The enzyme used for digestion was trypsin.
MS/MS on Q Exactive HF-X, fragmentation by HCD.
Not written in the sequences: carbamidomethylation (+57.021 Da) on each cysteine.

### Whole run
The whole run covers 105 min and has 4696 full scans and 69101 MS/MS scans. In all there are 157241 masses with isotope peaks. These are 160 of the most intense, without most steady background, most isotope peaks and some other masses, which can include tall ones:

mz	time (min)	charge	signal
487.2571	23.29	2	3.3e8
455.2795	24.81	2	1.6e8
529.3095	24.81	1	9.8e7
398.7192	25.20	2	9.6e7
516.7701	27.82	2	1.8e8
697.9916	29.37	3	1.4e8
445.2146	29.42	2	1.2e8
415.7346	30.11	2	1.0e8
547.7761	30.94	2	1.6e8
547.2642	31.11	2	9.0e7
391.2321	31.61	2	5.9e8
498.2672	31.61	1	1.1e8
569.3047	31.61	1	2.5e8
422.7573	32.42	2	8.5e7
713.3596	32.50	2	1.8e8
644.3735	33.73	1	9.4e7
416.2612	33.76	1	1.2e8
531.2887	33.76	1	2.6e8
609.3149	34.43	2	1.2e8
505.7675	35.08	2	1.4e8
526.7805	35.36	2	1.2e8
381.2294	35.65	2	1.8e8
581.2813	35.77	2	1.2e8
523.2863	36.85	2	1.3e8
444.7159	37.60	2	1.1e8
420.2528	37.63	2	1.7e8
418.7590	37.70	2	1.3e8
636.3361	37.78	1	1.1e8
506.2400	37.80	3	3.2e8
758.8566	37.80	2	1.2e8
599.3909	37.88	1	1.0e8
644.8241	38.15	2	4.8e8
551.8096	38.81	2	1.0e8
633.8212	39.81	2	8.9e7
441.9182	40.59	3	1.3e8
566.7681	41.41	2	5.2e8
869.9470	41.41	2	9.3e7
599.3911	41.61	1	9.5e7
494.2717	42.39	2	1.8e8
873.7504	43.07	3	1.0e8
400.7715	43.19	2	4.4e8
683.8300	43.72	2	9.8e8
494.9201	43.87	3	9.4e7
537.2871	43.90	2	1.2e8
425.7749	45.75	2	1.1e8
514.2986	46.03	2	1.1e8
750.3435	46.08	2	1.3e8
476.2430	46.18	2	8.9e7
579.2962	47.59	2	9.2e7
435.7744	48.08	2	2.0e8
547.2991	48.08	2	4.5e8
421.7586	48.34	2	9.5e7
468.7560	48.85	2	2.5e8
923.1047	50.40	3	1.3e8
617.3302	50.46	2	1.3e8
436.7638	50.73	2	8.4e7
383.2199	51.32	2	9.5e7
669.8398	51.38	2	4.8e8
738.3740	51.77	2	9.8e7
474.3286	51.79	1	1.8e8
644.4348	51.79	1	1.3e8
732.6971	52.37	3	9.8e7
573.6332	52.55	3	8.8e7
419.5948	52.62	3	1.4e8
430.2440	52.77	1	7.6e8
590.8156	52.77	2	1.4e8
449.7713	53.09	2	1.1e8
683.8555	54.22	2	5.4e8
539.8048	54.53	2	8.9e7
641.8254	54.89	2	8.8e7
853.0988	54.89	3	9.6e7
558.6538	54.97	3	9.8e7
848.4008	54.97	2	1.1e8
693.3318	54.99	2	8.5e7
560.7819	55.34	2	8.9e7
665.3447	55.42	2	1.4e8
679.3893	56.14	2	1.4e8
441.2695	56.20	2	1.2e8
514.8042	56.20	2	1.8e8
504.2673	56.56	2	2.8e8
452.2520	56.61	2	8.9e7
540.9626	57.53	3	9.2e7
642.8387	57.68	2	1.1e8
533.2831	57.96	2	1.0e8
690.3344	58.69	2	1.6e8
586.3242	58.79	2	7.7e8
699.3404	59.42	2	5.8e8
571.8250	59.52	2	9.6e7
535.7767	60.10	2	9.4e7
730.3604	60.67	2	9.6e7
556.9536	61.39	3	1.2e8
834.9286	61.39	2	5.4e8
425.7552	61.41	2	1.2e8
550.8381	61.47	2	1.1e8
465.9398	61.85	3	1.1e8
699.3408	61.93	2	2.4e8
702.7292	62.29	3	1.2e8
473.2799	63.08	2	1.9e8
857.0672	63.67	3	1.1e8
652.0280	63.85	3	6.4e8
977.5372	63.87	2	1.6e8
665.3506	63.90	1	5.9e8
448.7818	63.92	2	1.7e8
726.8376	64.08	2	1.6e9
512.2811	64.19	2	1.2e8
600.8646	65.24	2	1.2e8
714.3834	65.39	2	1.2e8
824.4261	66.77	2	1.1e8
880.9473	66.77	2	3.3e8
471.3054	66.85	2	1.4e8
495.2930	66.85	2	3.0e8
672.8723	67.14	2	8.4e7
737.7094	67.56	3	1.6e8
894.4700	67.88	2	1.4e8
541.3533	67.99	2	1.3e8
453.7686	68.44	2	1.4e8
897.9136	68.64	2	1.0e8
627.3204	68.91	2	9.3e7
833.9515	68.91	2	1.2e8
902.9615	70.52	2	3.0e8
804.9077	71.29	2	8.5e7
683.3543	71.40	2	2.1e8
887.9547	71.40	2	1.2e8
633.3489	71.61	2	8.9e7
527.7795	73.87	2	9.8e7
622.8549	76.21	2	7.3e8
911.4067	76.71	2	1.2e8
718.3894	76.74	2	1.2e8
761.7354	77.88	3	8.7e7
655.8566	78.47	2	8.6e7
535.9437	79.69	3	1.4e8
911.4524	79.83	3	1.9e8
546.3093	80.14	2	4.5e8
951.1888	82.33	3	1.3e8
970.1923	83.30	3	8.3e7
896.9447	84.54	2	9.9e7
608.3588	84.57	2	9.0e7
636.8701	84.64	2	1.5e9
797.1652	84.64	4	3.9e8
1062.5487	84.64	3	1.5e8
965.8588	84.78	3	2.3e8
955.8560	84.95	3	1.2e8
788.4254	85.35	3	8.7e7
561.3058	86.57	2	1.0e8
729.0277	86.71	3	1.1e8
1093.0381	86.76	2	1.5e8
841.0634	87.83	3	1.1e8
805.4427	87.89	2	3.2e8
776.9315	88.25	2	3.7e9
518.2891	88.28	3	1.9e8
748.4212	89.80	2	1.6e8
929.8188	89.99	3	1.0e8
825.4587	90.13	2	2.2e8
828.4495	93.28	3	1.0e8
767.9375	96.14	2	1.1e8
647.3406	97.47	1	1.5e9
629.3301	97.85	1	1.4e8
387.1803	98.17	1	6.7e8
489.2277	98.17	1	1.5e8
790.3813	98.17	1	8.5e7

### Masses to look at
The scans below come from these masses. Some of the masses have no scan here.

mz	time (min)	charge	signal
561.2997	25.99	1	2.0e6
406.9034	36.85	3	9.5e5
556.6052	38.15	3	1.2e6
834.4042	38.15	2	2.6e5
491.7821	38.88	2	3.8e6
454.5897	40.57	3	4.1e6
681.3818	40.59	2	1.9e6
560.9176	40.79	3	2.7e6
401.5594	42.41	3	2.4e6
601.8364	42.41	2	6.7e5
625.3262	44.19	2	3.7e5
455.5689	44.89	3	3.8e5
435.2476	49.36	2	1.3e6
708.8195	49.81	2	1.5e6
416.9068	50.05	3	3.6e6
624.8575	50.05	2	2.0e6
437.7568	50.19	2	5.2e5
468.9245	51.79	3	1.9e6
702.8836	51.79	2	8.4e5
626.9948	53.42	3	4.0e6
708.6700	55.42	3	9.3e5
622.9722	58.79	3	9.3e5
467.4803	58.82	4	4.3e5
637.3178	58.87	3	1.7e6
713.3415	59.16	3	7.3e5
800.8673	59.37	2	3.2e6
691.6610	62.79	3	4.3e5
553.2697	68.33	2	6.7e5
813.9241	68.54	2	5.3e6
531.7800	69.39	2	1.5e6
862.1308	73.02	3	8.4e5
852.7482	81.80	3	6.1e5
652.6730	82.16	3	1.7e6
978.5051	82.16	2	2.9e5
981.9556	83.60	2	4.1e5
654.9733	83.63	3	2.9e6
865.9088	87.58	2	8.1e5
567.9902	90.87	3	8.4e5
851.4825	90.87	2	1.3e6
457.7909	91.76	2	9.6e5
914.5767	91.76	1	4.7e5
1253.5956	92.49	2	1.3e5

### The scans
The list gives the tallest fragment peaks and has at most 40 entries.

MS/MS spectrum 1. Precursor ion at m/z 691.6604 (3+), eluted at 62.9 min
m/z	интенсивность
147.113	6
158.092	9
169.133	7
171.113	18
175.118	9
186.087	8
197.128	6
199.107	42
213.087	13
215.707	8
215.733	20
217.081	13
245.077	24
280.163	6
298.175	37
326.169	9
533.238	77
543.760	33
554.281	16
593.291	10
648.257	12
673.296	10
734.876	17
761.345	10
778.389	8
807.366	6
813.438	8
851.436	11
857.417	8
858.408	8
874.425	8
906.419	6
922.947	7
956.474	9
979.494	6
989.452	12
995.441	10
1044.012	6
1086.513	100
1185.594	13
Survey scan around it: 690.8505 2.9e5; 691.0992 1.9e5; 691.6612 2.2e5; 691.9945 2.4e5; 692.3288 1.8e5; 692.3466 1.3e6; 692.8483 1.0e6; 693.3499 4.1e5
Matched peaks: 245.077: b2, 734.876: y14^2, 217.081: a2, 673.296: y5, 778.389: y15^2, 857.417: y7, 858.408: y16^2, 147.113: y1
Candidates, best first:
  DEICSPGGSTIVALHEMEK: very likely, 90%

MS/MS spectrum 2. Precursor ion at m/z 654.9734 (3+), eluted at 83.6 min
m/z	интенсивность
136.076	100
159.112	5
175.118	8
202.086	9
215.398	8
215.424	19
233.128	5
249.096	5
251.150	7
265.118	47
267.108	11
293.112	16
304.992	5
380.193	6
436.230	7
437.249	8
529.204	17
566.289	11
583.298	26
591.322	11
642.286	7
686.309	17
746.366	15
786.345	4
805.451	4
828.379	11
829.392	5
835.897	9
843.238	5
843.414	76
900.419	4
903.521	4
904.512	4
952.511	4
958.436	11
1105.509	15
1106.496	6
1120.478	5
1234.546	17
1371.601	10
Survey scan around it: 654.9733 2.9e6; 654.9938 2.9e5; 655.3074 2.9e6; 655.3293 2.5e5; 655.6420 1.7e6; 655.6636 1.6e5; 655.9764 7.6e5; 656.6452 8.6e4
Matched peaks: 136.076: imm(Y), 843.414: y6, 265.118: a2, 583.298: y4, 686.309: y10^2, 529.204: internal HEFD, 1234.546: y9, 293.112: b2, 1105.509: y8, 746.366: y5, 267.108: internal HE, 958.436: y7, 1371.601: y10, 835.897: y13^2, 175.118: y1, 437.249: internal SVIH, 251.150: internal IH, 436.230: y3, 380.193: internal IHE, 1120.478: b9, 249.096: internal HE-H2O, 900.419: y14^2
Candidates, best first:
  YESVIHEFDPYFNFR: near certain, 99%

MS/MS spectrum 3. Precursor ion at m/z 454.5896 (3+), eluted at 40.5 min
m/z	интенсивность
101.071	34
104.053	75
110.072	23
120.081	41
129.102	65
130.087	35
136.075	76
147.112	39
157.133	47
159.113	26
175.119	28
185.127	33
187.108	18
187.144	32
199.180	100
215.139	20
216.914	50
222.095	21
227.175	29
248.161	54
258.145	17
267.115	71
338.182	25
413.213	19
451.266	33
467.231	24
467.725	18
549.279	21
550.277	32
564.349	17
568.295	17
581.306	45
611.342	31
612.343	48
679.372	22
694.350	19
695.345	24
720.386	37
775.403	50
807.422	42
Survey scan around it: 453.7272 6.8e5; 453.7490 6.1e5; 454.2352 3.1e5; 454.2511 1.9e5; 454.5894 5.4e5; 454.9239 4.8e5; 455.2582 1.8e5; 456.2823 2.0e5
Matched peaks: 199.180: a2, 129.102: y1-H2O, 581.306: y5, 147.112: y1, 130.087: y1-NH3, 101.071: imm(Q), 227.175: b2, 695.345: y6, 110.072: imm(H), 413.213: y3, 467.725: y8-NH3^2, 258.145: y2-H2O, 568.295: y10^2
Candidates, best first:
  LIALQQNPAHEK: very likely, 90%

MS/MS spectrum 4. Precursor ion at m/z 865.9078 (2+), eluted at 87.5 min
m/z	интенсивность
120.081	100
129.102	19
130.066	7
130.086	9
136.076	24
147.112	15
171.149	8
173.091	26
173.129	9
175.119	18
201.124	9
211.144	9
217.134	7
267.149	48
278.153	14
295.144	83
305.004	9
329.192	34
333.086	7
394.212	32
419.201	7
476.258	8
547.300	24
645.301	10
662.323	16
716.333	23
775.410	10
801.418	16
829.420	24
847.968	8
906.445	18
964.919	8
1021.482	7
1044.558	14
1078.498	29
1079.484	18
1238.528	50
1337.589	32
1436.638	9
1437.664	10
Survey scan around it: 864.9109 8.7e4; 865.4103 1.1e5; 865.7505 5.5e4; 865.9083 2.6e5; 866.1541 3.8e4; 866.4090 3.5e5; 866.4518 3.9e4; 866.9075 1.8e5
Matched peaks: 120.081: imm(F), 295.144: b2, 1238.528: y11, 267.149: a2, 329.192: y3, 394.212: b3, 1337.589: y12, 1078.498: y10, 547.300: y5, 175.119: y1, 906.445: y8, 662.323: y6, 775.410: y7, 645.301: y6-NH3, 1436.638: y13, 476.258: y4, 333.086: internal CGD, 1021.482: y9
Candidates, best first:
  FFVVCGDMIDAFPGR: near certain, 99%

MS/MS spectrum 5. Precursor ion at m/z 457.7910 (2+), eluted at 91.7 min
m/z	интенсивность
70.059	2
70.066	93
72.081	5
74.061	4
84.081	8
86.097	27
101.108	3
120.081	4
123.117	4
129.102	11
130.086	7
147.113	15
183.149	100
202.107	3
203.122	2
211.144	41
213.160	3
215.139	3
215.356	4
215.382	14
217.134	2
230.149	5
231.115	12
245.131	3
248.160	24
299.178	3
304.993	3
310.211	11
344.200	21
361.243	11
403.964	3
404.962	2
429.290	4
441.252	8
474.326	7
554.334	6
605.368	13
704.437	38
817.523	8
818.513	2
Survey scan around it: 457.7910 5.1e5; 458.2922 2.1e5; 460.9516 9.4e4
Matched peaks: 183.149: a2, 70.066: imm(P), 211.144: b2, 704.437: y6, 86.097: imm(L/I), 248.160: y2, 344.200: internal IVM, 147.113: y1, 605.368: y5, 231.115: internal VM, 361.243: y3, 310.211: b3, 129.102: y1-H2O, 441.252: b4, 817.523: y7, 84.081: imm(K-NH3), 474.326: y4, 130.086: y1-NH3, 554.334: b5, 230.149: y2-H2O, 72.081: imm(V), 74.061: imm(T), 245.131: internal MI, 213.160: internal IV, 215.139: internal IT, 101.108: imm(K), 203.122: internal VM-CO
Candidates, best first:
  PIVMIITK: near certain, 99%

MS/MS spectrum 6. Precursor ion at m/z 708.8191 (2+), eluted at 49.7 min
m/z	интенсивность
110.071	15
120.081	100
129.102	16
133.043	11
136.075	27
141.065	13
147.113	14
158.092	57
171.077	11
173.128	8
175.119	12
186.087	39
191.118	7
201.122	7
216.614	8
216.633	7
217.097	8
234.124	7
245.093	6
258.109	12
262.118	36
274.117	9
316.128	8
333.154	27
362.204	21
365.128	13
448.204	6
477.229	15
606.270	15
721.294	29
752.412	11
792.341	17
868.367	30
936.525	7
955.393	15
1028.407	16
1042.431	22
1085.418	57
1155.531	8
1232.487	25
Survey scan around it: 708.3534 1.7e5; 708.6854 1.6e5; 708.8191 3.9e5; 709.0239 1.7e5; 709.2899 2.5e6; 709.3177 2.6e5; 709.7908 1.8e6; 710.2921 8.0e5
Matched peaks: 120.081: imm(F), 262.118: b2, 721.294: y7, 136.075: imm(Y), 1042.431: y10, 792.341: y8, 129.102: y1-H2O, 955.393: y9, 147.113: y1, 1155.531: y11, 234.124: a2, 245.093: b2-NH3, 448.204: y4
Candidates, best first:
  FNLSYASGEGDEK: near certain, 99%

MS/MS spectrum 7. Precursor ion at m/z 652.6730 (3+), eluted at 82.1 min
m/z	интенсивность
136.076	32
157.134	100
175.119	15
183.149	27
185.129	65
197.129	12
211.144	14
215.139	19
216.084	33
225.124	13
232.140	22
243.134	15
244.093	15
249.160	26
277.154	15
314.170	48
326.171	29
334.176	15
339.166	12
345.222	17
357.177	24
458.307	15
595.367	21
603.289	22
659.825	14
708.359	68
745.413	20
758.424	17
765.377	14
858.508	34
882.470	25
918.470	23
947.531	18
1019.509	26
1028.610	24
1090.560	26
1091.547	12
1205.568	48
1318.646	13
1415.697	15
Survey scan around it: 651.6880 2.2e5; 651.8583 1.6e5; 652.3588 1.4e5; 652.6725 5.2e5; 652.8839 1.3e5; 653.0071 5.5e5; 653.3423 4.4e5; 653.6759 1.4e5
Matched peaks: 157.134: a2, 708.359: y12^2, 185.129: b2, 314.170: b3, 1205.568: y10, 136.076: imm(Y), 326.171: internal PLD, 183.149: internal PL-CO, 1019.509: y8, 1090.560: y9, 357.177: internal ELN, 918.470: y7, 603.289: y10^2, 232.140: y2, 595.367: y5, 215.139: internal IE-CO, 345.222: y3, 758.424: y6, 243.134: internal IE, 1415.697: y12, 175.119: y1, 458.307: y4, 211.144: internal PL, 659.825: y11^2, 765.377: y13^2, 1318.646: y11, 225.124: internal IE-H2O, 339.166: internal ELN-H2O
Candidates, best first:
  AIELNPLDATCYHLLGR: near certain, 99%

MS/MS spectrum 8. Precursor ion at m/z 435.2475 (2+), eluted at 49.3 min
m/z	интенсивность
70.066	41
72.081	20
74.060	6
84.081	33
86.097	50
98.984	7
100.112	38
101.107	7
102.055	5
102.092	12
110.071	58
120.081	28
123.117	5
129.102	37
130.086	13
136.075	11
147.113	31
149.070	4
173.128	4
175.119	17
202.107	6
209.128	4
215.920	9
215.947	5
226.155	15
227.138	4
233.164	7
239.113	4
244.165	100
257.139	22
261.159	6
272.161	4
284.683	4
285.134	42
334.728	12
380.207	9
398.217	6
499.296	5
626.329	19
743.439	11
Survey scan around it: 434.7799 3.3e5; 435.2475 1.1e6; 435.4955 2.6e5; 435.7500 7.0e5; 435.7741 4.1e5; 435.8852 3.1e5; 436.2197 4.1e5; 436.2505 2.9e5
Matched peaks: 244.165: y2, 110.071: imm(H), 86.097: imm(L/I), 285.134: b2, 70.066: imm(P), 129.102: y1-H2O, 84.081: imm(K-NH3), 147.113: y1, 120.081: imm(F), 257.139: a2, 626.329: b5, 226.155: y2-H2O, 130.086: y1-NH3, 380.207: b3-H2O, 233.164: internal FL-CO, 101.107: imm(K), 398.217: b3, 261.159: internal FL, 227.138: y2-NH3
Candidates, best first:
  HFLLDPK: very likely, 95%

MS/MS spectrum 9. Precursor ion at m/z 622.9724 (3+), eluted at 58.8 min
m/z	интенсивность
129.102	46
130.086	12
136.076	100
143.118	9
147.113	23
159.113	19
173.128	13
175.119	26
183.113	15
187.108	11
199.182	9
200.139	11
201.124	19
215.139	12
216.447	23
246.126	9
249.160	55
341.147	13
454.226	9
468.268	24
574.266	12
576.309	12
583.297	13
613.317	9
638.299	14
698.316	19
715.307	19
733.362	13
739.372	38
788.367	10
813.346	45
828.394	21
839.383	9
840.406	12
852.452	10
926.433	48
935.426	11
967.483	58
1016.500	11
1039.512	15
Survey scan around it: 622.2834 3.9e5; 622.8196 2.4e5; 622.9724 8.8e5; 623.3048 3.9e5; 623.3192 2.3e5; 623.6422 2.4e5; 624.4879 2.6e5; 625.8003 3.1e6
Matched peaks: 926.433: y8, 813.346: y7, 175.119: y1, 468.268: y4, 828.394: b7, 715.307: b6, 698.316: y6, 1039.512: y9, 583.297: y5, 341.147: y6-NH3^2, 788.367: b14-H2O^2, 454.226: internal PENI
Candidates, best first:
  DMKPENILLDDDGHVR: near certain, 99%

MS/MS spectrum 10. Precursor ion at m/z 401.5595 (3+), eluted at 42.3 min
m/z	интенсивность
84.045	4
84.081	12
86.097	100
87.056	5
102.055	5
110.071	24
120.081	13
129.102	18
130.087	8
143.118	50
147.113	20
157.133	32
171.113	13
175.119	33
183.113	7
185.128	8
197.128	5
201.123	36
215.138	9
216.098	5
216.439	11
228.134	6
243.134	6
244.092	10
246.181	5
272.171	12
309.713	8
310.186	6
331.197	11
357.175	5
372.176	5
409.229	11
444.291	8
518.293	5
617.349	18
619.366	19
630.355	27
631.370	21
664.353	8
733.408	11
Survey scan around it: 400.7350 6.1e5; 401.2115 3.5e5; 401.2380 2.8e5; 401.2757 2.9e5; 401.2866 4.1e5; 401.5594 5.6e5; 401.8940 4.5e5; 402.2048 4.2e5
Matched peaks: 86.097: imm(L/I), 175.119: y1, 110.071: imm(H), 619.366: y5, 272.171: y2, 409.229: y3, 733.408: y6, 310.186: y5^2, 228.134: b2, 357.175: b3, 87.056: imm(N), 102.055: imm(E), 84.045: imm(E-H2O)
Candidates, best first:
  INEINPIHPR: near certain, 99%

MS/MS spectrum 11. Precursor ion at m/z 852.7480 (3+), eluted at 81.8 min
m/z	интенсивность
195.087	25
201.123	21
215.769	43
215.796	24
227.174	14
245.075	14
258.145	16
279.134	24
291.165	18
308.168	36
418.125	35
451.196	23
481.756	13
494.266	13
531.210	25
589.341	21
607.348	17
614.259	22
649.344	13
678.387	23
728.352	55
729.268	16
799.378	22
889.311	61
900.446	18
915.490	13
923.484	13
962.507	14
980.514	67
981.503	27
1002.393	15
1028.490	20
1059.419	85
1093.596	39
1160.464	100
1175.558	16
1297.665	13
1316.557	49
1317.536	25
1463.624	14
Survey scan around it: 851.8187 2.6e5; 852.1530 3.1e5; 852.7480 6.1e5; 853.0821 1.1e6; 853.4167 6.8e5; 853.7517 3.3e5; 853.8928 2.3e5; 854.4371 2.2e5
Matched peaks: 1160.464: y10, 980.514: b11, 1316.557: y12, 1093.596: b12, 308.168: b3, 195.087: b2, 678.387: b7, 589.341: b6-H2O, 201.123: internal SI, 607.348: b6, 1463.624: y13, 962.507: b11-H2O, 649.344: b14^2, 494.266: b5, 1297.665: b14, 923.484: b10, 481.756: b11-H2O^2
Candidates, best first:
  GHIVSIASSAGLFGVAGLCDYCSSK: very likely, 90%

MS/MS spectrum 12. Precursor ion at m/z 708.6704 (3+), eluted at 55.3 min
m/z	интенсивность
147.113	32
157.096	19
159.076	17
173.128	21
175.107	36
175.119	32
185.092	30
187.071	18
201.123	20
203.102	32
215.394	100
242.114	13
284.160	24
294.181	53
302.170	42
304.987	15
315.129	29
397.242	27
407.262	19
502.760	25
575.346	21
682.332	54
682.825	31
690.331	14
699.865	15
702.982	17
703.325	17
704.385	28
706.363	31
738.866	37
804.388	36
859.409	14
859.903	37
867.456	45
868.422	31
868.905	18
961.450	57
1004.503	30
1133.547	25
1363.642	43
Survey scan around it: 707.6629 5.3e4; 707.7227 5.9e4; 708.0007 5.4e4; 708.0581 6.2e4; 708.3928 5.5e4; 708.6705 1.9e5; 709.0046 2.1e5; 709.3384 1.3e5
Matched peaks: 961.450: y16^2, 682.332: y11^2, 867.456: y7, 1363.642: y11, 859.903: y14-NH3^2, 738.866: y12^2, 804.388: y13^2, 175.107: a2, 203.102: b2, 175.119: y1, 868.422: y14^2, 185.092: b2-H2O, 1004.503: y8, 315.129: internal GEQ, 704.385: y6, 502.760: y8^2, 1133.547: y9, 575.346: y5, 173.128: internal VT-CO, 201.123: internal VT, 187.071: internal GE, 159.076: internal TG, 702.982: prec-NH3^3, 859.409: y14-H2O^2, 242.114: b3-H2O
Candidates, best first:
  TTGEQMITEEHYESVTIR: near certain, 99%

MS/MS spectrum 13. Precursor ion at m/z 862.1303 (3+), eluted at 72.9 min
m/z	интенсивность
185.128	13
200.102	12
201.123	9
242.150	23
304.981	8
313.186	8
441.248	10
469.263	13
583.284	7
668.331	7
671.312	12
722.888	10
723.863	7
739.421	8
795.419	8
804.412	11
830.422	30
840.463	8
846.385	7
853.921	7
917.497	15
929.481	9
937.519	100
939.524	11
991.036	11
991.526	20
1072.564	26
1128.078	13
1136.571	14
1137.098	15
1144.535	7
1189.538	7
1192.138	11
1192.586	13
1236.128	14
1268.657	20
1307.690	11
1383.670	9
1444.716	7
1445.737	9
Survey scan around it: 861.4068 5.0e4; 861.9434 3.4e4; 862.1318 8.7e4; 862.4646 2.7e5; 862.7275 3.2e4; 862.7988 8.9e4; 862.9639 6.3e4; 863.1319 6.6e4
Matched peaks: no ion series assigned
Candidates, best first: no confident match

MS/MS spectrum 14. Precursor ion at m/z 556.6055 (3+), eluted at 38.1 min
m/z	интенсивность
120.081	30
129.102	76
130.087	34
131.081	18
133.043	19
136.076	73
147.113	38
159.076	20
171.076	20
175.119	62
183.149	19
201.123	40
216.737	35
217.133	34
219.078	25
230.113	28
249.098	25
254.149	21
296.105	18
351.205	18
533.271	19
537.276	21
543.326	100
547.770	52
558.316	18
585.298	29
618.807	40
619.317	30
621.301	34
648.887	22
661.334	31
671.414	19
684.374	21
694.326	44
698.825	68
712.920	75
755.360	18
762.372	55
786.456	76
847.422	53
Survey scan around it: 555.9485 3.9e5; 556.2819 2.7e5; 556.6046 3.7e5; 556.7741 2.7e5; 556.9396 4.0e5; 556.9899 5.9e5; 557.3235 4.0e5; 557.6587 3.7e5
Matched peaks: 543.326: y5, 136.076: imm(Y), 698.825: y11^2, 175.119: y1, 618.807: y10^2, 537.276: y9^2, 254.149: b3-H2O, 159.076: b2, 671.414: y6, 133.043: imm(C(cam)), 131.081: a2, 755.360: y12^2
Candidates, best first:
  GTLCYNCQKPITGR: near certain, 99%

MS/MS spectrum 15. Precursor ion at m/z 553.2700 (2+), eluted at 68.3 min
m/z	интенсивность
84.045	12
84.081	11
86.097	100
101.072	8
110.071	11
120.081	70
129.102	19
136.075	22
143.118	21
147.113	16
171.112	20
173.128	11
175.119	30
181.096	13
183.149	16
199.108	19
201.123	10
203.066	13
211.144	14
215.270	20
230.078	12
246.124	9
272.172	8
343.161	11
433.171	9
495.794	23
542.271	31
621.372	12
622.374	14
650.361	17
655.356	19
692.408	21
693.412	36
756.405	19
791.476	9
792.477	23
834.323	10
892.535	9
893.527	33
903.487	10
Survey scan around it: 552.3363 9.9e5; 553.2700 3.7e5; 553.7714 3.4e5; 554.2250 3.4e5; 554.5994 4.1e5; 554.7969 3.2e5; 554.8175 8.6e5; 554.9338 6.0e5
Matched peaks: 86.097: imm(L/I), 120.081: imm(F), 542.271: y4, 175.119: y1, 136.075: imm(Y), 143.118: internal IG-CO, 171.112: internal IG, 756.405: y6, 655.356: y5, 203.066: b2, 433.171: b4-H2O
Candidates, best first:
  SDFTIGFYR: near certain, 99%

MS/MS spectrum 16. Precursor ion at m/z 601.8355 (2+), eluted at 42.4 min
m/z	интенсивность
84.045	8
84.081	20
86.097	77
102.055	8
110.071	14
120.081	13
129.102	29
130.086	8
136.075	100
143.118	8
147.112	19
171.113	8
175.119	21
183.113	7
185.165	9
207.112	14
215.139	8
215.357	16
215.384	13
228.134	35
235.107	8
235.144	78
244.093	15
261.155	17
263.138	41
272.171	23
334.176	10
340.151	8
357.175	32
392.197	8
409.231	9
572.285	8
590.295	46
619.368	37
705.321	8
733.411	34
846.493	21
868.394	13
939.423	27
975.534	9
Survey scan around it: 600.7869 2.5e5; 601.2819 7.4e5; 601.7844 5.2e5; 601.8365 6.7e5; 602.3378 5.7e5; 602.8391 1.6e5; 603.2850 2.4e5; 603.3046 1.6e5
The same neutral mass as scan 10, in a different charge state and at about the same time. Recurring here: scan 10's b2, b3, y1, y2, y3, y5 and y6.
Matched peaks: 86.097: imm(L/I), 619.368: y5, 228.134: b2, 733.411: y6, 357.175: b3, 272.171: y2, 175.119: y1, 846.493: y7, 110.071: imm(H), 409.231: y3, 975.534: y8, 102.055: imm(E), 340.151: b3-NH3, 84.045: imm(E-H2O)
Candidates, best first:
  INEINPIHPR: near certain, 99%

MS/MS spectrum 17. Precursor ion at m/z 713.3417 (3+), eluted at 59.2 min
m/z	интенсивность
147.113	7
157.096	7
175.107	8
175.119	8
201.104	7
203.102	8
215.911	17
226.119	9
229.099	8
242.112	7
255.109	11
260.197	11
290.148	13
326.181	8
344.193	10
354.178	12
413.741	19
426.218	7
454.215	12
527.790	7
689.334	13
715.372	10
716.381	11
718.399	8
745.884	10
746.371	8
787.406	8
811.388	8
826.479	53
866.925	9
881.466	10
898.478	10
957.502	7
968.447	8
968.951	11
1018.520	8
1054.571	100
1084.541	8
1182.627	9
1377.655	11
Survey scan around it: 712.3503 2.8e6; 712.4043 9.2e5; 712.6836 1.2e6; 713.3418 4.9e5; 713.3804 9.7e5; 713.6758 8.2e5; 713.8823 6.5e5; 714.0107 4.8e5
Matched peaks: 689.334: y11^2, 1377.655: y11, 968.951: y16^2 13C, 881.466: y7, 745.884: y12^2, 866.925: y14-NH3^2, 203.102: b2, 175.119: y1, 1018.520: y8, 175.107: a2, 718.399: y6, 968.447: y16^2, 811.388: y13^2, 242.112: b3-H2O
Candidates, best first:
  TTGEQMITEEHYE(me)SVTIR: long shot, 35%

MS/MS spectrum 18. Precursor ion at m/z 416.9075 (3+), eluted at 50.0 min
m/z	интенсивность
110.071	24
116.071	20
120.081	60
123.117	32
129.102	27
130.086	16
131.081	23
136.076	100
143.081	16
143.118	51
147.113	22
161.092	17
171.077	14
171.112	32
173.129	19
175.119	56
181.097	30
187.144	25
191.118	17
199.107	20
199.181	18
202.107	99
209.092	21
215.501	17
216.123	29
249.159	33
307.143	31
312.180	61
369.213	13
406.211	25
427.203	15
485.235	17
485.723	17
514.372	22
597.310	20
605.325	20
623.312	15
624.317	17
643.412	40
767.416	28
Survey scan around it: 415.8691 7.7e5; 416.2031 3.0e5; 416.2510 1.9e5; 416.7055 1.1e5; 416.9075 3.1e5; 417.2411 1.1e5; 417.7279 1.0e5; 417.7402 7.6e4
Matched peaks: 312.180: y2, 175.119: y1, 143.118: a2, 171.112: b2, 767.416: y7, 110.071: imm(H), 597.310: y5, 427.203: y3, 369.213: b4
Candidates, best first:
  VAPTIGIAVDHR: near certain, 99%

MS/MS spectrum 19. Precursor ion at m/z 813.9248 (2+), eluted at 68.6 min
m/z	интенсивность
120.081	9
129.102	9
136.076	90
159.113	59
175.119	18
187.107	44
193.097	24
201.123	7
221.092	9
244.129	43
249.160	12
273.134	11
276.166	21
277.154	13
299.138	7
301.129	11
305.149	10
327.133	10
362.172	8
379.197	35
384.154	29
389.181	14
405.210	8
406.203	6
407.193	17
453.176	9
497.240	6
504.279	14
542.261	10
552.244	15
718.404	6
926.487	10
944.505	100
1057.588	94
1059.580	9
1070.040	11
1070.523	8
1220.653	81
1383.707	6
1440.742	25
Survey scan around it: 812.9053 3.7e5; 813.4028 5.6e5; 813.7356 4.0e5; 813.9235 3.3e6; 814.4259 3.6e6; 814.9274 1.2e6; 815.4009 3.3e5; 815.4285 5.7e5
Matched peaks: no ion series assigned
Candidates, best first: no confident match

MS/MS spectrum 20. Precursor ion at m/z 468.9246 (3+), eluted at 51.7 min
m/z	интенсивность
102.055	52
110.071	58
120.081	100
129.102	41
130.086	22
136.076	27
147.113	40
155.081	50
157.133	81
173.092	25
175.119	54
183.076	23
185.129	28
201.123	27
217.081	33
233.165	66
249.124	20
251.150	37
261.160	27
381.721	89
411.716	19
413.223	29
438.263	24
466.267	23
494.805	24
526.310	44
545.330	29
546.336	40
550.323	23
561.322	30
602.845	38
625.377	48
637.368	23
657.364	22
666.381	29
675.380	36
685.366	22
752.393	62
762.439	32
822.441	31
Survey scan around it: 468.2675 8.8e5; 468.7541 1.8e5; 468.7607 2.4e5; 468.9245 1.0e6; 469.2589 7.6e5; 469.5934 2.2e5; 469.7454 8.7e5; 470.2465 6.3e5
Matched peaks: 381.721: y6^2, 110.071: imm(H), 175.119: y1, 102.055: a1, 625.377: y5, 526.310: y4, 602.845: y10^2, 762.439: y6, 413.223: y3, 173.092: a2, 438.263: y7^2, 494.805: y8^2, 550.323: y9-H2O^2, 183.076: b2-H2O
Candidates, best first:
  EASELLHVLHTR: near certain, 99%

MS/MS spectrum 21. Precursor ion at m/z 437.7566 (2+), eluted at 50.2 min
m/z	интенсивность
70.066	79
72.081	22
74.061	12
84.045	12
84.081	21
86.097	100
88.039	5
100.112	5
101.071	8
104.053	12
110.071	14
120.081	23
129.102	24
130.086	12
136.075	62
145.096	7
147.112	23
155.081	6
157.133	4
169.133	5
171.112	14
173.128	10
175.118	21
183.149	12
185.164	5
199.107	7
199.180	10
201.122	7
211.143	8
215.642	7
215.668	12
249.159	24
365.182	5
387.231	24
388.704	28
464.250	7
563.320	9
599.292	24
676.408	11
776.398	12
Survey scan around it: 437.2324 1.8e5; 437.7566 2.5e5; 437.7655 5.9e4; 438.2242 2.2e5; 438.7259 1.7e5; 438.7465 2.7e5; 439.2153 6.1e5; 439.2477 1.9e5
Matched peaks: 86.097: imm(L/I), 70.066: imm(P), 129.102: y1-H2O, 387.231: y7^2, 147.112: y1, 72.081: imm(V), 84.081: imm(K-NH3), 171.112: a2, 104.053: imm(M), 74.061: a1, 130.086: y1-NH3, 183.149: internal PL-CO, 676.408: y6, 563.320: y5, 211.143: internal PL, 199.107: b2, 464.250: y4, 365.182: y3
Candidates, best first:
  TPLVVSMK: near certain, 99%

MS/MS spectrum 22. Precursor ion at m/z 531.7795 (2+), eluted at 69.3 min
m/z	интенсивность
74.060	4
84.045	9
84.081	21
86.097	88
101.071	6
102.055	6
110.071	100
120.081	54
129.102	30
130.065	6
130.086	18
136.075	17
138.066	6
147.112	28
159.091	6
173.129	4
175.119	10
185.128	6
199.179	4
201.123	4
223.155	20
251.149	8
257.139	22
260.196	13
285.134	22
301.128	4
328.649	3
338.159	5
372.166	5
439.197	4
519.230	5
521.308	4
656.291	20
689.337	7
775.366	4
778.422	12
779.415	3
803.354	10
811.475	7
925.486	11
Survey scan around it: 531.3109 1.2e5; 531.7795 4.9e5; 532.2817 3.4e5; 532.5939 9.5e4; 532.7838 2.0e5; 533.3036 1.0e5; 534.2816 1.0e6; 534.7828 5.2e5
Matched peaks: 110.071: imm(H), 86.097: imm(L/I), 120.081: imm(F), 129.102: y1-H2O, 147.112: y1, 257.139: a2, 285.134: b2, 84.081: imm(K-NH3), 656.291: b5, 130.086: y1-NH3, 260.196: y2, 778.422: y6, 925.486: y7, 803.354: b6, 159.091: imm(W), 372.166: internal AWN, 338.159: b3-H2O, 519.230: internal FAWN, 775.366: a6, 301.128: internal WN, 521.308: y4, 328.649: b5^2
Candidates, best first:
  HFAWNFLK: near certain, 99%

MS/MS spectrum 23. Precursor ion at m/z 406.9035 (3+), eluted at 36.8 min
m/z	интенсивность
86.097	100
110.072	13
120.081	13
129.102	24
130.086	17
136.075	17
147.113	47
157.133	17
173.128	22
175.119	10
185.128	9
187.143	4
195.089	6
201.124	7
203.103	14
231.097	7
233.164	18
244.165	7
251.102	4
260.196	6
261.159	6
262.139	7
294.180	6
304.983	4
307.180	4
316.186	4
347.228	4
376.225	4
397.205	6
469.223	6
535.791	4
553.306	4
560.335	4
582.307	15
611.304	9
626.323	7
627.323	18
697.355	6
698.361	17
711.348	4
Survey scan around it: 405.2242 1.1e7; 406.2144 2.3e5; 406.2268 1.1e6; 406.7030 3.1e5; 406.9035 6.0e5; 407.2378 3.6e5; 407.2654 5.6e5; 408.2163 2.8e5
Matched peaks: 86.097: imm(L/I), 147.113: y1, 129.102: y1-H2O, 130.086: y1-NH3, 110.072: imm(H), 260.196: y2, 560.335: y5, 553.306: y10^2, 347.228: y3
Candidates, best first:
  LGHHTINVSIK: near certain, 99%

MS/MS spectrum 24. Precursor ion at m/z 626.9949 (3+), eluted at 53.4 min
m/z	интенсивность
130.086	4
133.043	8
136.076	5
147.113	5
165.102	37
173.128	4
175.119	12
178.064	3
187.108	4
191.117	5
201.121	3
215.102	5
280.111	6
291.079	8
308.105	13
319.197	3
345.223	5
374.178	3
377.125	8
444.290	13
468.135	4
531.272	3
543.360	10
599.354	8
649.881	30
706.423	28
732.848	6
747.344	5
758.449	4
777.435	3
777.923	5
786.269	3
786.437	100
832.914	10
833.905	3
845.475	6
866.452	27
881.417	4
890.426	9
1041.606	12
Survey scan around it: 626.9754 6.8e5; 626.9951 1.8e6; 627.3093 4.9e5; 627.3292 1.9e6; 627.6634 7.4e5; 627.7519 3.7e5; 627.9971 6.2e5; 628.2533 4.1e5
Matched peaks: no ion series assigned
Candidates, best first: not identified

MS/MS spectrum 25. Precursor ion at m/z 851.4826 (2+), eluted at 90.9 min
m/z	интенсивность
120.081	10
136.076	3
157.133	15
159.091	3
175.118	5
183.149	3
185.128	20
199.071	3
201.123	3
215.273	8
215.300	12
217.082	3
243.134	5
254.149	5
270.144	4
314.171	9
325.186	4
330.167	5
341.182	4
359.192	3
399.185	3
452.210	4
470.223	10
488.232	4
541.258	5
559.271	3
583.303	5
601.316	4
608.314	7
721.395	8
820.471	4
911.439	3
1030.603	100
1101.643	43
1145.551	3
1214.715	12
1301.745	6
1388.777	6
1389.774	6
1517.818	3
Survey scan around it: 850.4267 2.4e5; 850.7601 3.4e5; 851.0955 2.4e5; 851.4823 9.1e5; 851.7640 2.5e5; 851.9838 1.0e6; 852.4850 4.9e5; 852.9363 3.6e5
Matched peaks: 1030.603: y9, 1101.643: y10, 185.128: b2, 157.133: a2, 1214.715: y11, 120.081: imm(F), 470.223: b5-H2O, 314.171: b3, 721.395: y6, 608.314: y5, 1301.745: y12, 1389.774: y13 13C, 1388.777: y13, 243.134: internal LE, 330.167: internal LES, 583.303: b6-H2O, 175.118: y1, 820.471: y7, 601.316: b6, 488.232: b5, 217.082: internal ES, 201.123: internal SL, 1517.818: y14, 359.192: internal SSLA, 199.071: internal ES-H2O
Candidates, best first:
  ALESSLAPIVIFATNR: near certain, 99%

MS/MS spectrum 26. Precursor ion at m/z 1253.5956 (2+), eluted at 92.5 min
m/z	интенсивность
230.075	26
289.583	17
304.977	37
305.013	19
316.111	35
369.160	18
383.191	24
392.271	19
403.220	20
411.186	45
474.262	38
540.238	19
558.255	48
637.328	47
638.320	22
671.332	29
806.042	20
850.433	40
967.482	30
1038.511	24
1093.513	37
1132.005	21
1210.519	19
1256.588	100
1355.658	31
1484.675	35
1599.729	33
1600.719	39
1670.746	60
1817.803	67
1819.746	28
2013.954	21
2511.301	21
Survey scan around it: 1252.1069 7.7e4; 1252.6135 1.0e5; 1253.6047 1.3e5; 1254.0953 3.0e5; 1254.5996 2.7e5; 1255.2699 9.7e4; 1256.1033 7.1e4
Matched peaks: 1256.588: y11, 1817.803: y16, 1670.746: y15, 558.255: b5-H2O, 637.328: y6, 411.186: b4-H2O, 850.433: y8, 474.262: y5, 1093.513: y10, 316.111: b3, 1484.675: y13, 1599.729: y14, 1355.658: y12, 671.332: b6-H2O, 230.075: internal DN, 403.220: y4
Candidates, best first:
  EEGLFLFADEVYQDNVYAQGAK: near certain, 99%

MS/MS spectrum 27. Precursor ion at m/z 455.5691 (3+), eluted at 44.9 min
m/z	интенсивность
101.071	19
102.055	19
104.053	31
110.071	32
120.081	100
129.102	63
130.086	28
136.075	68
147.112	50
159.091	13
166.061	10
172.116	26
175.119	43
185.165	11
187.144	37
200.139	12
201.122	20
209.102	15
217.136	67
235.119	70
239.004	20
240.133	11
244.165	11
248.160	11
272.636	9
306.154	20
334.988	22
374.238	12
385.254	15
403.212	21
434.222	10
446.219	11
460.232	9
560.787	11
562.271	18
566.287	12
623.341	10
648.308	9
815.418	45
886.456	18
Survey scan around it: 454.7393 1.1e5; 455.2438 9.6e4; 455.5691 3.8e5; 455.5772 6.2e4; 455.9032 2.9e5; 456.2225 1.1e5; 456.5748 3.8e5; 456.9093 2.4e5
Matched peaks: 217.136: a2, 815.418: y7, 175.119: y1, 110.071: imm(H), 104.053: imm(M), 403.212: internal PHAP, 306.154: internal PHA, 101.071: imm(Q), 886.456: y8, 562.271: y4, 209.102: y3-NH3^2, 560.787: y10^2, 434.222: y3, 460.232: internal PHAPG
Candidates, best first:
  MIPHAPGVQMQR: near certain, 99%

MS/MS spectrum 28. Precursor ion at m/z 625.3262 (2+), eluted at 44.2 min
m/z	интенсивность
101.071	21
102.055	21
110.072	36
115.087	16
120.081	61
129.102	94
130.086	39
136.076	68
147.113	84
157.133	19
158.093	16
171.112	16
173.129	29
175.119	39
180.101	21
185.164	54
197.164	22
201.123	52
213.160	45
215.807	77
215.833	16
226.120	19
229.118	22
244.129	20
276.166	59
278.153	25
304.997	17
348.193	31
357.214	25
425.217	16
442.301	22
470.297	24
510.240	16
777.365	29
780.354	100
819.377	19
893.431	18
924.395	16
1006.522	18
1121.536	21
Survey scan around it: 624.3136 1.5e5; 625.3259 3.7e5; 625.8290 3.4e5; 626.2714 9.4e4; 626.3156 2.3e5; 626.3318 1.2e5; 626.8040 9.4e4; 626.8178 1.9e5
Matched peaks: 780.354: y6, 136.076: imm(Y), 276.166: y2, 175.119: y1, 357.214: b3, 470.297: b4, 442.301: a4, 1121.536: y9, 102.055: imm(E), 244.129: b2, 226.120: b2-H2O, 893.431: y7, 1006.522: y8, 158.093: y1-NH3
Candidates, best first:
  KDILPYEDTR: near certain, 99%

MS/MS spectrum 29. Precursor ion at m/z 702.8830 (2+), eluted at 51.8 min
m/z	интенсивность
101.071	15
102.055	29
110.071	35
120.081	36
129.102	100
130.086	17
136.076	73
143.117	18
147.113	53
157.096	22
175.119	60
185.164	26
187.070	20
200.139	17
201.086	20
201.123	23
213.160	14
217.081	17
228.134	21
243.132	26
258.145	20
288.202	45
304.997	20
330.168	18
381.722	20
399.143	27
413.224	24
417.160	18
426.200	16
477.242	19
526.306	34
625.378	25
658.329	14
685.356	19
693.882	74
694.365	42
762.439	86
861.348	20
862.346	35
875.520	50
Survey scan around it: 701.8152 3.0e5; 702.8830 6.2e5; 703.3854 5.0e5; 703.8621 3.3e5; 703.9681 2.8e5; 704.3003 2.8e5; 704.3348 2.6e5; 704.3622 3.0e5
The same neutral mass as scan 20, in a different charge state and at about the same time. Shared peaks include scan 20's y1, y3, y4, y5, y6 and y6^2.
Matched peaks: 762.439: y6, 693.882: prec-H2O^2, 175.119: y1, 875.520: y7, 694.365: prec-NH3^2, 110.071: imm(H), 526.306: y4, 102.055: a1, 399.143: b4-H2O, 185.164: internal VL-CO, 243.132: internal EL, 625.378: y5, 413.224: y3, 201.086: b2, 381.722: y6^2, 330.168: internal SEL, 417.160: b4, 217.081: internal SE, 213.160: internal VL
Candidates, best first:
  EASELLHVLHTR: near certain, 99%

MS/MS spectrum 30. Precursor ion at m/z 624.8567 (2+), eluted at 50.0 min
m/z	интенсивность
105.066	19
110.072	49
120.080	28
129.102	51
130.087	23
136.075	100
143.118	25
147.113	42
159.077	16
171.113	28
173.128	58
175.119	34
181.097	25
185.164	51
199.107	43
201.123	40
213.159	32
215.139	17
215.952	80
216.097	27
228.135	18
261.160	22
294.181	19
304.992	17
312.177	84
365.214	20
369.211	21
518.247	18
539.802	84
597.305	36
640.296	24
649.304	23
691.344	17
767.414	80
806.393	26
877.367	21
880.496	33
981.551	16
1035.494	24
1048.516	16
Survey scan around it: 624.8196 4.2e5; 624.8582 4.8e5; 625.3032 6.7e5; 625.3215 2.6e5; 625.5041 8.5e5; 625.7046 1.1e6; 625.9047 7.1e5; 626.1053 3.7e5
Same neutral mass as scan 18, in a different charge state and at about the same time. Recurring here: that scan's b2, b4, y1, y2, y5 and y7.
Matched peaks: 539.802: y10^2, 312.177: y2, 767.414: y7, 110.072: imm(H), 597.305: y5, 175.119: y1, 880.496: y8, 171.113: b2, 143.118: a2, 369.211: b4, 981.551: y9
Candidates, best first:
  VAPTIGIAVDHR: near certain, 99%

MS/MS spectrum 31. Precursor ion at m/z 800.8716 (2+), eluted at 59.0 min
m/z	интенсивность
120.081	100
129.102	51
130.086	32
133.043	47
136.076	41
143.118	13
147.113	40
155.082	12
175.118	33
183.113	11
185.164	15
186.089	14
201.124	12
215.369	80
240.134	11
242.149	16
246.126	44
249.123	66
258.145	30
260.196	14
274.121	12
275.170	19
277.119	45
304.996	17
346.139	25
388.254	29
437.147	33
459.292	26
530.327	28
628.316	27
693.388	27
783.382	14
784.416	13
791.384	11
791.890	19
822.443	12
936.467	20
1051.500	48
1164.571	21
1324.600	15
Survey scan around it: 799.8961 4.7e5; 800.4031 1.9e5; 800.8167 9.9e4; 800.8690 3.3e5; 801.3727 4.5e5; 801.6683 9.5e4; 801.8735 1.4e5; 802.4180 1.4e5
Matched peaks: 120.081: imm(F), 249.123: a2, 129.102: y1-H2O, 1051.500: y9, 133.043: imm(C(cam)), 277.119: b2, 246.126: internal CL-CO, 136.076: imm(Y), 147.113: y1, 437.147: b3, 130.086: y1-NH3, 258.145: y2-NH3, 388.254: y3, 530.327: y5, 693.388: y6, 459.292: y4, 1164.571: y10, 936.467: y8, 275.170: y2, 242.149: internal LQ, 1324.600: y11, 274.121: internal CL, 822.443: y7
Candidates, best first:
  FECLDNEYAALQK: near certain, 99%

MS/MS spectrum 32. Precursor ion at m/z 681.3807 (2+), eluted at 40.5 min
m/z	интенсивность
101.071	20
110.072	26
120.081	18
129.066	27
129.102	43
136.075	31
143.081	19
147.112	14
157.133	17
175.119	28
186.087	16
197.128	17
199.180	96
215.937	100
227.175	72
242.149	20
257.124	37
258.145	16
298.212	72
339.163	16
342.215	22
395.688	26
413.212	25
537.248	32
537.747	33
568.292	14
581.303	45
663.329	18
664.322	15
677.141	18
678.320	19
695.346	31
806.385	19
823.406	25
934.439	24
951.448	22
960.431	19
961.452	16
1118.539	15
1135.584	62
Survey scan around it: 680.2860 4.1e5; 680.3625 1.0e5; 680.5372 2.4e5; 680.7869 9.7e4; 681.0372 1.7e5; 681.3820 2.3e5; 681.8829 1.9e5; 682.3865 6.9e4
The same neutral mass as scan 3, at another charge and at about the same time. The peaks in common include scan 3's b2, y1, y3, y5, y6 and y10^2.
Matched peaks: 199.180: a2, 227.175: b2, 298.212: b3, 1135.584: y10, 581.303: y5, 129.102: y1-H2O, 257.124: internal QQ, 695.346: y6, 110.072: imm(H), 413.212: y3, 823.406: y7, 934.439: y8-NH3, 101.071: imm(Q), 242.149: internal LQ, 806.385: y7-NH3, 678.320: y6-NH3, 258.145: y2-H2O, 568.292: y10^2, 147.112: y1
Candidates, best first:
  LIALQQNPAHEK: near certain, 99%

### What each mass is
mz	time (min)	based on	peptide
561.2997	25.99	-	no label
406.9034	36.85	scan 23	LGHHTINVSIK
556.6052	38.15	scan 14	GTLCYNCQKPITGR
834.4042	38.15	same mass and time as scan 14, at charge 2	GTLCYNCQKPITGR
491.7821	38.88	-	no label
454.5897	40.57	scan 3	LIALQQNPAHEK
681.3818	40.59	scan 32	LIALQQNPAHEK
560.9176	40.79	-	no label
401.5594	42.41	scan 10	INEINPIHPR
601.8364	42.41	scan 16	INEINPIHPR
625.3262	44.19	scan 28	KDILPYEDTR
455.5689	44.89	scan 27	MIPHAPGVQMQR
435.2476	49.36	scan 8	HFLLDPK
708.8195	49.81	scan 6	FNLSYASGEGDEK
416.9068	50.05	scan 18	VAPTIGIAVDHR
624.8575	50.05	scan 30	VAPTIGIAVDHR
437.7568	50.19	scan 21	TPLVVSMK
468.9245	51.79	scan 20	EASELLHVLHTR
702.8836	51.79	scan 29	EASELLHVLHTR
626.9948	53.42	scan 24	no label
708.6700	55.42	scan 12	TTGEQMITEEHYESVTIR
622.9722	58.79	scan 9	DMKPENILLDDDGHVR
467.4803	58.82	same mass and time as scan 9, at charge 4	DMKPENILLDDDGHVR
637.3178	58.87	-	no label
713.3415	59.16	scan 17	TTGEQMITEEHYE(me)SVTIR (only a guess)
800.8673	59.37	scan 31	FECLDNEYAALQK
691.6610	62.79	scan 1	DEICSPGGSTIVALHEMEK
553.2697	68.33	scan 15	SDFTIGFYR
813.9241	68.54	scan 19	no label
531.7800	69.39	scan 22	HFAWNFLK
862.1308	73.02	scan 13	no label
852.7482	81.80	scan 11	GHIVSIASSAGLFGVAGLCDYCSSK
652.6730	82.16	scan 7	AIELNPLDATCYHLLGR
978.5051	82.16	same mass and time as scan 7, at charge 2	AIELNPLDATCYHLLGR
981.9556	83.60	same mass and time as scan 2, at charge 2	YESVIHEFDPYFNFR
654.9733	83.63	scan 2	YESVIHEFDPYFNFR
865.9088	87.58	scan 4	FFVVCGDMIDAFPGR
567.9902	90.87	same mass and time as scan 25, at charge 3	ALESSLAPIVIFATNR
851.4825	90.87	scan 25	ALESSLAPIVIFATNR
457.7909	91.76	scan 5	PIVMIITK
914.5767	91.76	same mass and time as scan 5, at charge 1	PIVMIITK
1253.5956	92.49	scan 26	EEGLFLFADEVYQDNVYAQGAK